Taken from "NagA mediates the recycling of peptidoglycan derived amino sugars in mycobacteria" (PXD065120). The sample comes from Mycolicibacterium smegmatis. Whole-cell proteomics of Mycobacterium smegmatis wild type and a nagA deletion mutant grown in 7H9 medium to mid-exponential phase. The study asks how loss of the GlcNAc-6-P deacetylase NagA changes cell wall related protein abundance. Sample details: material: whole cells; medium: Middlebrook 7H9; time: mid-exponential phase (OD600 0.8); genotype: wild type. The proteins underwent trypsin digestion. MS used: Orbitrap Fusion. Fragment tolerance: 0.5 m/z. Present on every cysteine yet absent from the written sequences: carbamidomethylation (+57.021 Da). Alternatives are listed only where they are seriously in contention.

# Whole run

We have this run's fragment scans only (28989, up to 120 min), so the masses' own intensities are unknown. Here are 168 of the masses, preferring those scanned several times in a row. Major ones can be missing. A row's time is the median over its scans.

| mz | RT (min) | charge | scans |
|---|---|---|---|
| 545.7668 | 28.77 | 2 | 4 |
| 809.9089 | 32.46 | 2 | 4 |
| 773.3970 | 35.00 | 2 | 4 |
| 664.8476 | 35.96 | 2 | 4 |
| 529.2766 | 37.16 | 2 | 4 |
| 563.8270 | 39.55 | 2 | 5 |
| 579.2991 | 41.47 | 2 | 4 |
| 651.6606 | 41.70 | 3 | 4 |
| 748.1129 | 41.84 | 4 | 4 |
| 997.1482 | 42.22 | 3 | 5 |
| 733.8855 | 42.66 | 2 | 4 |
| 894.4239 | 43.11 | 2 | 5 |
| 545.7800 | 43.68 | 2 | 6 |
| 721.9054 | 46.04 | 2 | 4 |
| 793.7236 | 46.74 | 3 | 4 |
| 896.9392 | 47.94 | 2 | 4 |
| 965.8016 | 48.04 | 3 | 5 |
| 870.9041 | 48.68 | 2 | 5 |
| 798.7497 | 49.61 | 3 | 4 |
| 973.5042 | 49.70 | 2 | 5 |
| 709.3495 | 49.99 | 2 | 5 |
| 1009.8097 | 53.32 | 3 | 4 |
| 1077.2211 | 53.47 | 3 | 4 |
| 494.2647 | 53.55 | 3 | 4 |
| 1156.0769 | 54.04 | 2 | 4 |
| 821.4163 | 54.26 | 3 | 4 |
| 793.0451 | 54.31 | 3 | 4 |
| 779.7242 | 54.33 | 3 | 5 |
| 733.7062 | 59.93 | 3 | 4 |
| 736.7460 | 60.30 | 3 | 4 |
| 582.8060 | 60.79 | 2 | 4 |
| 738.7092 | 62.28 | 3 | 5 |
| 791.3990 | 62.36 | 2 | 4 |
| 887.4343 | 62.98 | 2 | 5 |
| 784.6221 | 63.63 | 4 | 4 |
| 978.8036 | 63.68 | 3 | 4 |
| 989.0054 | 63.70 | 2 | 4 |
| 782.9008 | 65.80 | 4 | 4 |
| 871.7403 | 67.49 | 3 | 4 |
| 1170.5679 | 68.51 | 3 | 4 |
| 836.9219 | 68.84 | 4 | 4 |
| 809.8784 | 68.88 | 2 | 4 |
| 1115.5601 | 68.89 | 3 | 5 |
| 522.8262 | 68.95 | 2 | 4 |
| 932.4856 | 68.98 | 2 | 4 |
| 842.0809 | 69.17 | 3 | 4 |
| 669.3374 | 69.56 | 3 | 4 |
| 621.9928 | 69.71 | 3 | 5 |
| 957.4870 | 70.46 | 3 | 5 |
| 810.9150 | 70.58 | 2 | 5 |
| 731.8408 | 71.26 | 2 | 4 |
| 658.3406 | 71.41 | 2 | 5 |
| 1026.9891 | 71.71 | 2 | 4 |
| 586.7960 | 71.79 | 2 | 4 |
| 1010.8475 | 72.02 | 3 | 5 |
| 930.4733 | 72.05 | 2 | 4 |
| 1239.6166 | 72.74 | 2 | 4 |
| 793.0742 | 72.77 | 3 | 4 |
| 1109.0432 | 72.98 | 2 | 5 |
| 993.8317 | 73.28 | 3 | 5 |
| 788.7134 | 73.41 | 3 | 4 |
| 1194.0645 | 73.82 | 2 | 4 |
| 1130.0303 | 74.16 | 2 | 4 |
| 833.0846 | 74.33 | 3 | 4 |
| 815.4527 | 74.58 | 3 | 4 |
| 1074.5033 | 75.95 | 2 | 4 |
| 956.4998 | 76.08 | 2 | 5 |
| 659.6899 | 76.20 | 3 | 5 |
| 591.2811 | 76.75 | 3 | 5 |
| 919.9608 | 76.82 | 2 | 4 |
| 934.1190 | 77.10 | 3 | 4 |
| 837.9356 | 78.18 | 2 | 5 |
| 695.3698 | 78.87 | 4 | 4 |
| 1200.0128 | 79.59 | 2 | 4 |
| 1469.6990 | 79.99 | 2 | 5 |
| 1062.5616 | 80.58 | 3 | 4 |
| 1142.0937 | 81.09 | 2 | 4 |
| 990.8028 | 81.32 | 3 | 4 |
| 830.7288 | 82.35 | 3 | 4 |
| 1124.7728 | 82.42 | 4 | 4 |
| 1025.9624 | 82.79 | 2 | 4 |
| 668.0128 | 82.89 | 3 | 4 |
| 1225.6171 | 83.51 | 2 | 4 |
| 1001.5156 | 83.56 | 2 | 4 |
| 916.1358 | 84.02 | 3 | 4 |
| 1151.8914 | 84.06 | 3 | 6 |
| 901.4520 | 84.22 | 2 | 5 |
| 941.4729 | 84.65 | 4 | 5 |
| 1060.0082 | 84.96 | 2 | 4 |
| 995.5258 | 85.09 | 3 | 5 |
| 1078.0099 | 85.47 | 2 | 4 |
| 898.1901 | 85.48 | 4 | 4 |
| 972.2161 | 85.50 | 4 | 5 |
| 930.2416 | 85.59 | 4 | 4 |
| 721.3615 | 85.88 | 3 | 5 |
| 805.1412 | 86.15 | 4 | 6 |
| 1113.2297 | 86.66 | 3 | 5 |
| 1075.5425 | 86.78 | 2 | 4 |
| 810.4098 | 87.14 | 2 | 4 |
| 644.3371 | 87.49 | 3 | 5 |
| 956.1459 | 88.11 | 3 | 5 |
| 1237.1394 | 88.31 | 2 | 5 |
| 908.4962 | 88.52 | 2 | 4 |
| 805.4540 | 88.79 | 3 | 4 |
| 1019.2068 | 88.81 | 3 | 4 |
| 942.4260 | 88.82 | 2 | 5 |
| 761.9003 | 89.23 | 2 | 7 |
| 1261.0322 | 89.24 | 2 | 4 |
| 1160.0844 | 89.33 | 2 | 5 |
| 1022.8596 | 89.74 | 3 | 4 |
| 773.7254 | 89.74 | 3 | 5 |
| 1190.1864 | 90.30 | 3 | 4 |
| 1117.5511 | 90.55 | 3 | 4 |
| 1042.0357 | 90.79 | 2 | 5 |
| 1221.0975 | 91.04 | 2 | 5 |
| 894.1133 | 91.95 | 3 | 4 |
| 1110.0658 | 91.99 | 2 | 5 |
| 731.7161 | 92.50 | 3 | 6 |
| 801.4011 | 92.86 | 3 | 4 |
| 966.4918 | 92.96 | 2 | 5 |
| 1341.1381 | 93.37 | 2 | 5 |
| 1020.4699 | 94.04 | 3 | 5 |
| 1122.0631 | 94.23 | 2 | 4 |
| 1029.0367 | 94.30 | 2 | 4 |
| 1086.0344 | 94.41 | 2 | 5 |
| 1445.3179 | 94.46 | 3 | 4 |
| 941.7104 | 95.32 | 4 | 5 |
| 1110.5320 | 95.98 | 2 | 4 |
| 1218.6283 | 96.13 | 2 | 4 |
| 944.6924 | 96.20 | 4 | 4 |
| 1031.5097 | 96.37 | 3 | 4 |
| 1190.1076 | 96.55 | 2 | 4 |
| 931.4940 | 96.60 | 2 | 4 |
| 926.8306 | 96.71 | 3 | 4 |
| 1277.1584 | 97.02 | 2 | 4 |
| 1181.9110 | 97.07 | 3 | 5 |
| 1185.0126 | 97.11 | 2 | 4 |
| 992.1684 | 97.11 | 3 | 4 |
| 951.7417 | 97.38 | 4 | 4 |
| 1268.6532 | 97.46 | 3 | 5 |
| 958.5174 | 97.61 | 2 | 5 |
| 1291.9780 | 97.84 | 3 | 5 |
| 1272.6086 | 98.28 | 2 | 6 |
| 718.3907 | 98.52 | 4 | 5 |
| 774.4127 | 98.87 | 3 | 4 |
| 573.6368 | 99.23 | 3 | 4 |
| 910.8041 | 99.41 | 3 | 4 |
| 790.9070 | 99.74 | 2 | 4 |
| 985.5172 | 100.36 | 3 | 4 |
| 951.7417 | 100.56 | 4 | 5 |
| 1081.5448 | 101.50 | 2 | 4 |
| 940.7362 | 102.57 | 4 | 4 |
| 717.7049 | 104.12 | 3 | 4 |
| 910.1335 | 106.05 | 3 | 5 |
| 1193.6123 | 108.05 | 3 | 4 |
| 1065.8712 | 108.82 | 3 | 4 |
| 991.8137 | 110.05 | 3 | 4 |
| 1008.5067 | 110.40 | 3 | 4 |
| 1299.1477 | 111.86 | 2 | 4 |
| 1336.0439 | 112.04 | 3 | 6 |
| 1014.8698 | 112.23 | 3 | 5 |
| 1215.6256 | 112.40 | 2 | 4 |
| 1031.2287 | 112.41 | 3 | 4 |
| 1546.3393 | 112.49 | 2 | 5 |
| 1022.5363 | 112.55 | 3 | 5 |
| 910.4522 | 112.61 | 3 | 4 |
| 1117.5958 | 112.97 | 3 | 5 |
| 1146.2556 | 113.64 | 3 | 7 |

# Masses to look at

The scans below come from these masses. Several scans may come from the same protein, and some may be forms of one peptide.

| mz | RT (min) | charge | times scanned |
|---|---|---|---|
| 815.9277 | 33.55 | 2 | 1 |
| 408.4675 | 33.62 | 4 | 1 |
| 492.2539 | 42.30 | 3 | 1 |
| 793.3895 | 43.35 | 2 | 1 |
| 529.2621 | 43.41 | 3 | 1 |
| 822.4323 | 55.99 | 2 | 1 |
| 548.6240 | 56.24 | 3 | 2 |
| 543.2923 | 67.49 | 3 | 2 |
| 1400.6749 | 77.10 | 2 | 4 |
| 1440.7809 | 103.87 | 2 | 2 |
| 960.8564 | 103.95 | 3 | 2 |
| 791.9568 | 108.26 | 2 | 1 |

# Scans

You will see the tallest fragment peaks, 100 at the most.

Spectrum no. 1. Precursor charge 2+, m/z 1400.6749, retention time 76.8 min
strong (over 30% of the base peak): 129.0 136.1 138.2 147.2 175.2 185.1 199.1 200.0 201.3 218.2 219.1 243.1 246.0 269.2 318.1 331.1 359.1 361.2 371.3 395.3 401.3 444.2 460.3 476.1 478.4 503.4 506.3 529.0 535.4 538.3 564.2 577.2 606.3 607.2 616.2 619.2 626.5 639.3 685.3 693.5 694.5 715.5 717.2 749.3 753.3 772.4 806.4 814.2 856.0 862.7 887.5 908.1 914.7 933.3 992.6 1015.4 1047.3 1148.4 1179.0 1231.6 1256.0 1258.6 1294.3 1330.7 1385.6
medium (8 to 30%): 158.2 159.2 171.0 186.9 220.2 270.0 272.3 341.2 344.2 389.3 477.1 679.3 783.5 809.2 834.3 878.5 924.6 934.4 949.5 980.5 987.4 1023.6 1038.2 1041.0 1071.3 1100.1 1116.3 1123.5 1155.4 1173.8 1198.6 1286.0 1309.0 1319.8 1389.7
Interpreted peaks: immonium Y = 136.1, y1 = 147.2, y2 = 218.2, y4-H2O = 460.3, y4 = 478.4, b5 = 506.3, y7 = 693.5, b7 = 749.3, y8 = 806.4, y17 2+ = 862.7, b9 = 949.5, y10 = 992.6, y22 2+ = 1148.4
Match: LTYGAQDLSQHDSGAYTGEISGAFLAK
Estimated confidence: confident, 99%
Not ruled out: nothing close

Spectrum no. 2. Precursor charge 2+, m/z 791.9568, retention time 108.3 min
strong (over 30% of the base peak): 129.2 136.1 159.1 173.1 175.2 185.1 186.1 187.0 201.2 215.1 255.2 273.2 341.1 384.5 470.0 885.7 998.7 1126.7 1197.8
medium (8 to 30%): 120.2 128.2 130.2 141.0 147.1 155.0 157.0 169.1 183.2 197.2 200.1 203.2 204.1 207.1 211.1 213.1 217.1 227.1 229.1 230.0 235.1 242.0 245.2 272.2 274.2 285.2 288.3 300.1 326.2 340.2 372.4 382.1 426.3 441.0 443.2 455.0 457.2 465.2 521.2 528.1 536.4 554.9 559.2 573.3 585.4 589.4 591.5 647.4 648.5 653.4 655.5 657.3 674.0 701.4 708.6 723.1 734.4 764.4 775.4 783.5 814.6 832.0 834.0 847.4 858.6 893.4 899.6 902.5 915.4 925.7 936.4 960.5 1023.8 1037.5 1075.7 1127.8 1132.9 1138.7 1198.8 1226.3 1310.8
Interpreted peaks: immonium W = 159.1, b2-NH3 = 169.1, y1 = 175.2, b2 = 186.1, a3 = 245.2, b3-H2O = 255.2, b3 = 273.2, y2 = 288.3, b5 = 457.2, y4 = 573.3, b6 = 585.4, y5 = 701.4, y6 = 814.6, y7 = 885.7, y8 = 998.7, y9 = 1126.7, y9 isotope = 1127.8, y10 = 1197.8, y10 isotope = 1198.8, y11 = 1310.8
Match: GQSLAQLALQWVLR
Estimated confidence: confident, 99%
Not ruled out: nothing close

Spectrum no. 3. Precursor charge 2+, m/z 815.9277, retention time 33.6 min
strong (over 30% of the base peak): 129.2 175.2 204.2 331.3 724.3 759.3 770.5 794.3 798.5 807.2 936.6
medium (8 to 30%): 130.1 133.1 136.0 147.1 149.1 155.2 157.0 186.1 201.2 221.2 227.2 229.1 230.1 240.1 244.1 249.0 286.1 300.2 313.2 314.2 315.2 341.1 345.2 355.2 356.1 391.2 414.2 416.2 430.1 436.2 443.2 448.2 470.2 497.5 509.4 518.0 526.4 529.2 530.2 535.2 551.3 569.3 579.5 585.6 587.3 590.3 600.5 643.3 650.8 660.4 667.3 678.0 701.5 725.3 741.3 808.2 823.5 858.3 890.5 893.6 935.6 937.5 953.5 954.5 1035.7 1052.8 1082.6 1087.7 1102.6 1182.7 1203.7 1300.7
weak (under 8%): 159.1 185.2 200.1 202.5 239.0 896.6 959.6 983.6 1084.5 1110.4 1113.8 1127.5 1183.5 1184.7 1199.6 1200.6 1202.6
Interpreted peaks: y1 = 175.2, b3-H2O or y2-H2O = 313.2, y2-NH3 or b3-NH3 = 314.2, y2 or b3 = 331.3, b4-H2O = 414.2, a5 = 551.3, b5 = 579.5, y10 2+ = 600.5, b6-H2O = 660.4, y5-NH3 = 667.3, y6 = 741.3, y13 2+ = 759.3, parent-H2O 2+ = 807.2, y7-NH3 = 823.5, b8 = 890.5, y8-H2O = 935.6, y8-NH3 = 936.6, y8-NH3 isotope = 937.5, y8 = 953.5, y9 = 1052.8, b10 = 1084.5, y10-NH3 = 1182.7, y10 = 1199.6, b12 or y11 = 1300.7
Match: LGCTFVIVGHSERR
Estimated confidence: confident, 99%
Not ruled out: nothing close

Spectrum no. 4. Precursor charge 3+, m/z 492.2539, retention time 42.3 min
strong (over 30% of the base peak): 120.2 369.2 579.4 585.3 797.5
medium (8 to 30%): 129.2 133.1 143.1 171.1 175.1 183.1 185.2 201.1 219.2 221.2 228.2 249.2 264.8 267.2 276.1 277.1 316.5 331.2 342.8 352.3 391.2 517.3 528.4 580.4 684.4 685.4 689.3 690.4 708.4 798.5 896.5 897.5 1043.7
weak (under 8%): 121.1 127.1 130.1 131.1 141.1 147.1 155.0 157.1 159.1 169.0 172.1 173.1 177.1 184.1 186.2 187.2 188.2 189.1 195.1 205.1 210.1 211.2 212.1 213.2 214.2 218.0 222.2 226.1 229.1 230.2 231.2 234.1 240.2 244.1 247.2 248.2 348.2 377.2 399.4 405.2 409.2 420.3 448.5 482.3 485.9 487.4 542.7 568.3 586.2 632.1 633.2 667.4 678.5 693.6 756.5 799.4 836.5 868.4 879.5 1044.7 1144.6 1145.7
Compared with scan 3, the neutral mass is about 156.10 Da lighter. The peaks in common include that scan's b5 and y1. Moved by the same mass: scan 3's y6 to 585.3 (y5 here), y8 to 797.5 (y7 here), y9 to 896.5 (y8 here), y10 to 1043.7 (y9 here).
Interpreted peaks: immonium F = 120.2, a2 = 143.1, y1-H2O = 157.1, b2 = 171.1, y1 = 175.1, y4 2+ = 264.8, b3 = 331.2, y6 2+ = 342.8, y3 = 391.2, y7 2+ = 399.4, y4 = 528.4, y5-NH3 = 568.3, b5 = 579.4, b5 isotope = 580.4, y5 = 585.3, b6 = 678.5, y6 = 684.4, y6 isotope = 685.4, y7 = 797.5, y7 isotope = 798.5, y8 = 896.5, y8 isotope = 897.5, y9 = 1043.7, y9 isotope = 1044.7, y10 = 1144.6, y10 isotope = 1145.7
Match: LGCTFVIVGHSER
Estimated confidence: confident, 99%
Not ruled out: nothing close

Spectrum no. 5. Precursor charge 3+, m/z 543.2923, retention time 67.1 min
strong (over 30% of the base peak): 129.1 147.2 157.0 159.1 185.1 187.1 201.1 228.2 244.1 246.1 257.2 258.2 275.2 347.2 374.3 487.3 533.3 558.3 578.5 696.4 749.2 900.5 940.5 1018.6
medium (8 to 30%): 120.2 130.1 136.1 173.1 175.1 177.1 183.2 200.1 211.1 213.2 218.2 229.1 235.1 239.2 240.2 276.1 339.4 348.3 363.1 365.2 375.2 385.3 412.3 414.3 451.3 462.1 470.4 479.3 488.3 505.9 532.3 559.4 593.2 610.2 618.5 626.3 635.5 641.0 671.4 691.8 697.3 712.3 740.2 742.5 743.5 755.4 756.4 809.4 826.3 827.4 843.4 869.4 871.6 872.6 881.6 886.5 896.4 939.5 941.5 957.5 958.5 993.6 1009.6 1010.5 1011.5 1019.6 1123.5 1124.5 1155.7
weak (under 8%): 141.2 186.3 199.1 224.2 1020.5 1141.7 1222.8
Interpreted peaks: immonium F = 120.2, y1-H2O = 129.1, y1 = 147.2, a2 = 218.2, b2 = 246.1, y2-H2O = 257.2, y2-NH3 = 258.2, y2 = 275.2, y3 = 374.3, y3 isotope = 375.2, b8 2+ = 479.3, y4 = 487.3, y4 isotope = 488.3, y5 = 558.3, y5 isotope = 559.4, y10 2+ = 578.5, y11 2+ = 635.5, y6 = 671.4, y7 = 742.5, y7 isotope = 743.5, y13 2+ = 749.2, y8 = 871.6, y8 isotope = 872.6, b7 = 886.5, b8-H2O = 939.5, b8 = 957.5, b8 isotope = 958.5, y9 = 1018.6, y9 isotope = 1019.6, b10-H2O = 1123.5, b10 = 1141.7, y10 = 1155.7
Match: MNLNHFEAIALVQK
Estimated confidence: confident, 99%
Not ruled out: nothing close

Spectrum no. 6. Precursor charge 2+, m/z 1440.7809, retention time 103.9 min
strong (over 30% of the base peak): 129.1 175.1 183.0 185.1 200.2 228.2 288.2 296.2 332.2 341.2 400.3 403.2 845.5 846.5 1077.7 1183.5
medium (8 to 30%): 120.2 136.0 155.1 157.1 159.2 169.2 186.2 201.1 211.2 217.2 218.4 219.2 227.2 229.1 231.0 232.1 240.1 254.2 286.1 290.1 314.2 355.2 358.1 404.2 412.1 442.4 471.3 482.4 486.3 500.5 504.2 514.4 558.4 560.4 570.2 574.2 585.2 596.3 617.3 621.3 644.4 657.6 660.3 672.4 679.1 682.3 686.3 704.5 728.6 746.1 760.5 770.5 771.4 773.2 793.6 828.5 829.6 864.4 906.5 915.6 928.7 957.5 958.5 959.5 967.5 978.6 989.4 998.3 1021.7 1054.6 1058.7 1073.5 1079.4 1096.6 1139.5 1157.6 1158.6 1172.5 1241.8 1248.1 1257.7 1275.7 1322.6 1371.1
Interpreted peaks: immonium F = 120.2, immonium Y = 136.0, a2 or y1-H2O = 157.1, y1 = 175.1, b2 = 185.1, y2 = 288.2, b3-H2O = 314.2, b3 = 332.2, y3 or b4 = 403.2, y4 = 504.2, a8 = 828.5, y7 = 845.5, y8 = 958.5, y10 = 1158.6, y20 2+ = 1183.5, y11 = 1257.7
Match: IAFALPDKYFDKVDVTVIPPFTDLR
Estimated confidence: confident, 99%
Not ruled out: nothing close

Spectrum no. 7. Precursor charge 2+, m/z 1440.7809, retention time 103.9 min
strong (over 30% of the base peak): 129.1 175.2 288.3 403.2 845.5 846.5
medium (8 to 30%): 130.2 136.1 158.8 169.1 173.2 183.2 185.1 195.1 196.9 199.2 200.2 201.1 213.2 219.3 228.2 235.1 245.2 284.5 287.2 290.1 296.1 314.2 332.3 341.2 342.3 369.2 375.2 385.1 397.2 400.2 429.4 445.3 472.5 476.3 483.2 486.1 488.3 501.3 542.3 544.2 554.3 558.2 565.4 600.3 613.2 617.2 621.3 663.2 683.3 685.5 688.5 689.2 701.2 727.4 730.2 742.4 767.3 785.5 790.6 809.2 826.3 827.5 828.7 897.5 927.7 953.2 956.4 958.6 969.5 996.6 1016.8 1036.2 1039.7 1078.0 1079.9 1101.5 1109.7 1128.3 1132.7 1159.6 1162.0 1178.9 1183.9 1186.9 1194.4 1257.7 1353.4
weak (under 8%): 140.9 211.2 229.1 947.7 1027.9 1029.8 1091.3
Same precursor as scan 6 and at about the same time. The peaks in common include scan 6's b2, b3, y1, y2, y7, y8 and y11.
Interpreted peaks: immonium Y = 136.1, y1 = 175.2, b2 = 185.1, y2 = 288.3, b3-H2O = 314.2, b3 = 332.3, y3 or b4 = 403.2, a5 = 488.3, y7-H2O = 827.5, y7 = 845.5, y7 isotope = 846.5, y8 = 958.6, y11 = 1257.7
Match: IAFALPDKYFDKVDVTVIPPFTDLR
Estimated confidence: fairly confident, 90%
Not ruled out: nothing close

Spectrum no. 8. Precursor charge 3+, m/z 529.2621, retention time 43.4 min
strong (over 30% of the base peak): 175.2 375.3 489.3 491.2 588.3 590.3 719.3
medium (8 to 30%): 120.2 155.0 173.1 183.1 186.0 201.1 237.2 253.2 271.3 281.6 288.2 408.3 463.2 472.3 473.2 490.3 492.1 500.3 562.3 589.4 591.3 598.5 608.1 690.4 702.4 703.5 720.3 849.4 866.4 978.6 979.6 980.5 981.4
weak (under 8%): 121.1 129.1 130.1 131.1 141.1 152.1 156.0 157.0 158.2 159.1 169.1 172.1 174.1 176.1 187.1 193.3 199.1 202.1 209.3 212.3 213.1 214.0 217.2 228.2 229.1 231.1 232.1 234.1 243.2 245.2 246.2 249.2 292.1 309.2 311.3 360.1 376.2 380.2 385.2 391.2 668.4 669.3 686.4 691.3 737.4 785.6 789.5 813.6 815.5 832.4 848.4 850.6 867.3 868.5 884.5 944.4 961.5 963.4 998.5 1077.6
Interpreted peaks: immonium F = 120.2, a2 = 173.1, y1 = 175.2, b2-H2O = 183.1, b2 = 201.1, y2-NH3 = 271.3, y2 = 288.2, y3 = 375.3, y3 isotope = 376.2, y4-NH3 = 472.3, y4 = 489.3, y4 isotope = 490.3, y5 = 588.3, y5 isotope = 589.4, b6-H2O = 590.3, y10 2+ = 608.1, y6 = 702.4, y6 isotope = 703.5, b7-H2O = 719.3, b7-H2O isotope = 720.3, b7 = 737.4, y7 = 849.4, y7 isotope = 850.6, b8-H2O = 866.4, b8-H2O isotope = 867.3, b8 = 884.5, y8 = 978.6, b9 = 998.5, y9 = 1077.6
Match: EAGNHVEFNVNSLR
Estimated confidence: confident, 99%
Not ruled out: nothing close

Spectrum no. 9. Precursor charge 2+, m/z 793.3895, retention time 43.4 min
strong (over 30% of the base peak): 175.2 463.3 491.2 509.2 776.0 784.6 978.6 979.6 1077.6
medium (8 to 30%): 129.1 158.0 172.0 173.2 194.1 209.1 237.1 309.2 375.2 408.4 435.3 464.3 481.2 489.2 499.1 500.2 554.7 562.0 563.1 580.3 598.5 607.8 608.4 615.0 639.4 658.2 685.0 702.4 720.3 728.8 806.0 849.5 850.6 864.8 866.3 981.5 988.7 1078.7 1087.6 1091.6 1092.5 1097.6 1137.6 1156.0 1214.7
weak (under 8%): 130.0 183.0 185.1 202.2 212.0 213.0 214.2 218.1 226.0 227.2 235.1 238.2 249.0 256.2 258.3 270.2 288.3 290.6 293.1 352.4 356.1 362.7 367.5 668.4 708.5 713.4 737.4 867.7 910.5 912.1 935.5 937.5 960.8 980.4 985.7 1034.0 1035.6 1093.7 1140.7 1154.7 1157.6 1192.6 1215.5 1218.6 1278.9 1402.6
Same neutral mass as scan 8, at another charge and at about the same time. Shared peaks include that scan's y1, y2, y3, y6, y7, y8, y9 and y10 2+.
Interpreted peaks: a2 = 173.2, y1 = 175.2, b2-H2O = 183.0, y2-H2O = 270.2, y2 = 288.3, y3 = 375.2, b5-H2O = 491.2, b5 = 509.2, a6 = 580.3, y10 2+ = 607.8, y6 = 702.4, b7 = 737.4, parent-H2O 2+ = 784.6, y7 = 849.5, y7 isotope = 850.6, y8 = 978.6, y8 isotope = 979.6, b9-NH3 = 981.5, y9 = 1077.6, y9 isotope = 1078.7, b10 = 1097.6, y10 = 1214.7, y10 isotope = 1215.5
Match: EAGNHVEFNVNSLR
Estimated confidence: confident, 99%
Not ruled out: nothing close

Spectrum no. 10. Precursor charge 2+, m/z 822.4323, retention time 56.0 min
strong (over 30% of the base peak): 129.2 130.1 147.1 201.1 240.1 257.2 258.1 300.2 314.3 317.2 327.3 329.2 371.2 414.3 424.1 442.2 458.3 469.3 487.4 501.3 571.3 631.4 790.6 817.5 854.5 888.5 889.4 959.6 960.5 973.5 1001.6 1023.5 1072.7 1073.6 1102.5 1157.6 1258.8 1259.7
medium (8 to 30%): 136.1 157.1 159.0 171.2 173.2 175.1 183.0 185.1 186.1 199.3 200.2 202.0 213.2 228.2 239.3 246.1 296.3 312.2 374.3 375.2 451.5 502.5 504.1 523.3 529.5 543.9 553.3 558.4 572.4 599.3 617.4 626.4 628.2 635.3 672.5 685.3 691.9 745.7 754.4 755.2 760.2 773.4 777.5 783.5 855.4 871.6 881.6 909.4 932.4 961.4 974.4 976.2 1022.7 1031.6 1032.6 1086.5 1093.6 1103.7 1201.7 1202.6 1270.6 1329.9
Interpreted peaks: y1-H2O = 157.1, a2 = 173.2, y1 = 175.1, b2-H2O = 183.0, b2 = 201.1, y2-H2O = 228.2, y2 = 246.1, b3-H2O = 296.3, b3 = 314.3, y3 = 317.2, b5 = 442.2, y5 = 501.3, b6-H2O = 553.3, b6 = 571.3, y8 = 817.5, y9 = 888.5, y9 isotope = 889.4, y10 = 959.6, y10 isotope = 960.5, y11 = 1072.7, y11 isotope = 1073.6, y12 = 1201.7, y13 = 1258.8, y13 isotope = 1259.7, y14 = 1329.9
Match: EAIAGEIAASNDAIAAR selected as M+1
Estimated confidence: tentative, 55%
Not ruled out: M[+15.9949]NLNHFEAIALVQK [doubtful, 35%]

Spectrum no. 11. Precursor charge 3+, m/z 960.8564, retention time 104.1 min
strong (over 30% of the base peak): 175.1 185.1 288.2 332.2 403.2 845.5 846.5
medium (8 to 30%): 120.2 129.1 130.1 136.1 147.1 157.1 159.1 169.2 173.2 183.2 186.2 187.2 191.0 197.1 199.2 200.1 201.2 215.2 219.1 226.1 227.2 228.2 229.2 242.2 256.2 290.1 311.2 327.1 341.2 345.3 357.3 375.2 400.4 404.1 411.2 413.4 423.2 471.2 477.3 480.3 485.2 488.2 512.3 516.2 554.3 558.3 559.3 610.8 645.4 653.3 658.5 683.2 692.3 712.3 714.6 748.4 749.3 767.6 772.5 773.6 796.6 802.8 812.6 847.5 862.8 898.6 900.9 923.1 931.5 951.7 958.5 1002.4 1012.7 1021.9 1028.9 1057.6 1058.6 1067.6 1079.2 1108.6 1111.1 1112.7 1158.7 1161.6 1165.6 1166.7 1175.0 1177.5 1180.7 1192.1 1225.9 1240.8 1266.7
The same neutral mass as scan 6, at another charge and at about the same time. Shared peaks include that scan's b2, b3, y1, y2, y7, y8 and y10.
Interpreted peaks: immonium F = 120.2, immonium Y = 136.1, y1-H2O or a2 = 157.1, y1 = 175.1, b2 = 185.1, y2 = 288.2, b3 = 332.2, y3 or b4 = 403.2, y6 = 748.4, b14 2+ = 812.6, y7 = 845.5, y7 isotope = 846.5, y16 2+ = 931.5, y8 = 958.5, y9 = 1057.6, y10 = 1158.7
Match: IAFALPDKYFDKVDVTVIPPFTDLR
Estimated confidence: confident, 99%
Not ruled out: nothing close

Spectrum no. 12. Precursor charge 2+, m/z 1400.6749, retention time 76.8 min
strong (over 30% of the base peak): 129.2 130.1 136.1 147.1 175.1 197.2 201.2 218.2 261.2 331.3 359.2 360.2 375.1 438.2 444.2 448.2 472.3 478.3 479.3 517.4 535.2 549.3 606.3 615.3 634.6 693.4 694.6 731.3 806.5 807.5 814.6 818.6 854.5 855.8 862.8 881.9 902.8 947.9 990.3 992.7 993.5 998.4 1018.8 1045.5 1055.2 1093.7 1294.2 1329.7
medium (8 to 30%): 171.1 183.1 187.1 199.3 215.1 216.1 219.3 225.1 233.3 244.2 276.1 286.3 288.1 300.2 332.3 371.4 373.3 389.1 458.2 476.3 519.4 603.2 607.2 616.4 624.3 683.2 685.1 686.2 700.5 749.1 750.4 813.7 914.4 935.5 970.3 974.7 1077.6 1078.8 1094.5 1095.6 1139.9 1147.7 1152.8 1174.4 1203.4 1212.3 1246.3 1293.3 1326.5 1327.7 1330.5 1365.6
Same precursor as scan 1 and at about the same time. Recurring here: that scan's y1, y2, y4, y7, y8 and y10.
Interpreted peaks: y1-H2O = 129.2, immonium Y = 136.1, y1 = 147.1, a2 = 187.1, b2-H2O = 197.2, b2 = 215.1, y2 = 218.2, y3 = 331.3, b3-H2O = 360.2, y4 = 478.3, y4 isotope = 479.3, y5 = 549.3, y6 = 606.3, y6 isotope = 607.2, b6 = 634.6, y7 = 693.4, y7 isotope = 694.6, b7-H2O = 731.3, y8 = 806.5, y9 = 935.5, y19 2+ = 970.3, y10 = 992.7, b10 = 1077.6, y11 = 1093.7, y11 isotope = 1094.5, y24 2+ = 1212.3, b12 = 1329.7, b12 isotope = 1330.5
Match: LTYGAQDLSQHDSGAYTGEISGAFLAK
Estimated confidence: confident, 99%
Not ruled out: nothing close

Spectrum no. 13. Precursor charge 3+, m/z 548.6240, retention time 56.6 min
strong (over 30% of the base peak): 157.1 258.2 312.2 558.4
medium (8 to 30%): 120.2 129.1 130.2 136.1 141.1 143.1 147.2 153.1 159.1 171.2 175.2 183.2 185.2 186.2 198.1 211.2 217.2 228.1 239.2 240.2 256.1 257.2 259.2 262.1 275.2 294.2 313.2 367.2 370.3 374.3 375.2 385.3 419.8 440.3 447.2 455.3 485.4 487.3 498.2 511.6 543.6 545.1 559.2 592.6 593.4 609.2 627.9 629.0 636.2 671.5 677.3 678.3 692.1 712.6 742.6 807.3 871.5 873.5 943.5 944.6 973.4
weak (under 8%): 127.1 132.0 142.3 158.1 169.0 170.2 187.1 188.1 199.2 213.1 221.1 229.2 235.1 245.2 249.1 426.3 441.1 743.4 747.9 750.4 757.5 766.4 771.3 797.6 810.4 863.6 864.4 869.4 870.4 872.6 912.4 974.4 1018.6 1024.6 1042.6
Against scan 5, the neutral mass is about 16.00 Da heavier. The peaks in common include that scan's y2, y3, y4, y5, y6, y7, y8 and y9. Moved by the same mass: that scan's b2 to 262.1, b8 to 973.4.
Interpreted peaks: immonium F = 120.2, y1-H2O = 129.1, y1-NH3 = 130.2, y1 = 147.2, y2-H2O = 257.2, y2-NH3 = 258.2, b2 = 262.1, y2 = 275.2, y3 = 374.3, y4 = 487.3, y5 = 558.4, y5 isotope = 559.2, b5-NH3 = 609.2, y6 = 671.5, y12 2+ = 692.1, y7 = 742.6, y7 isotope = 743.4, y8 = 871.5, y8 isotope = 872.6, b8 = 973.4, b8 isotope = 974.4, y9 = 1018.6
Match: M[+15.9949]NLNHFEAIALVQK
Estimated confidence: confident, 99%
Not ruled out: nothing close

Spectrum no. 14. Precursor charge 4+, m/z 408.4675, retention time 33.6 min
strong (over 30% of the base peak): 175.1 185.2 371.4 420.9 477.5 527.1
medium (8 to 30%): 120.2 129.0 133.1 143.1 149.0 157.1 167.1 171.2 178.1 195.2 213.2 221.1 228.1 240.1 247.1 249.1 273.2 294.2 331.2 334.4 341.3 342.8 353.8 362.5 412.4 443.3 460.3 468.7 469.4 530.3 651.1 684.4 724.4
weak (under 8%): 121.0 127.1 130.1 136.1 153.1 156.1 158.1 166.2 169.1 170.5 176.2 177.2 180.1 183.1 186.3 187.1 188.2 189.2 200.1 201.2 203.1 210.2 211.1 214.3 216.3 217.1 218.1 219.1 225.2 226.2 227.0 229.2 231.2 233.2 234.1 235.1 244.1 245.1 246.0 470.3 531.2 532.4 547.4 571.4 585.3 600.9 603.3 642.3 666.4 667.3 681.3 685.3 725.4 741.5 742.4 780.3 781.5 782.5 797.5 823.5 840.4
Against scan 4, the neutral mass is about 156.10 Da heavier. Recurring here: scan 4's b2 and y1. Moved by the same mass, divided by the ion's charge: that scan's y3 to 547.4 (y4 here), y4 to 684.4 (y5 here), y4 2+ to 342.8 (y5 2+ here), y5 to 741.5 (y6 here), y6 to 840.4 (y7 here).
Interpreted peaks: immonium F = 120.2, a2 = 143.1, b2-H2O = 153.1, y1-H2O = 157.1, b2 = 171.2, y1 = 175.1, y2 = 331.2, y5 2+ = 342.8, y6 2+ = 371.4, y7 2+ = 420.9, y3-NH3 = 443.3, y3 = 460.3, y8 2+ = 477.5, y9 2+ = 527.1, y4-NH3 = 530.3, y4-NH3 isotope = 531.2, y4 = 547.4, y11 2+ or b12 2+ = 651.1, y5-H2O = 666.4, y5 = 684.4, y5 isotope = 685.3, y6-NH3 = 724.4, y6-NH3 isotope = 725.4, y6 = 741.5, y6 isotope = 742.4, y7 = 840.4
Match: LGCTFVIVGHSERR
Estimated confidence: confident, 99%
Not ruled out: nothing close

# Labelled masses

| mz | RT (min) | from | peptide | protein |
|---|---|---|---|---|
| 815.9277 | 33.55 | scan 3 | LGCTFVIVGHSERR | tpiA |
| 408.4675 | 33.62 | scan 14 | LGCTFVIVGHSERR | tpiA |
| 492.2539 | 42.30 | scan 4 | LGCTFVIVGHSER | tpiA |
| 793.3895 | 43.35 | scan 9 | EAGNHVEFNVNSLR | tpiA |
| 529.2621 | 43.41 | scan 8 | EAGNHVEFNVNSLR | tpiA |
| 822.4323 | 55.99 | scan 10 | EAIAGEIAASNDAIAAR selected as M+1 (uncertain) | metE, if the peptide is right |
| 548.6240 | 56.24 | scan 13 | M[+15.9949]NLNHFEAIALVQK | tpiA |
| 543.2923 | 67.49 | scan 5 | MNLNHFEAIALVQK | tpiA |
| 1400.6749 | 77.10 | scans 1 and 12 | LTYGAQDLSQHDSGAYTGEISGAFLAK | tpiA |
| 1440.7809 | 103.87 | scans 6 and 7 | IAFALPDKYFDKVDVTVIPPFTDLR | tpiA |
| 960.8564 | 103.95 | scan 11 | IAFALPDKYFDKVDVTVIPPFTDLR | tpiA |
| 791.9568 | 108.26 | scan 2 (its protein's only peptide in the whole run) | GQSLAQLALQWVLR | Oxidoreductase, aldo/keto reductase family (I7G4D1) (rests on one peptide) |

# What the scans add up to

- Scans 1, 3, 4, 5, 6, 7, 8, 9, 11, 12, 13 and 14: 6 peptides of Triosephosphate isomerase (tpiA, A0QWW4). These scans cover residues 13-51, 64-104 and 140-153 of its 261 residues.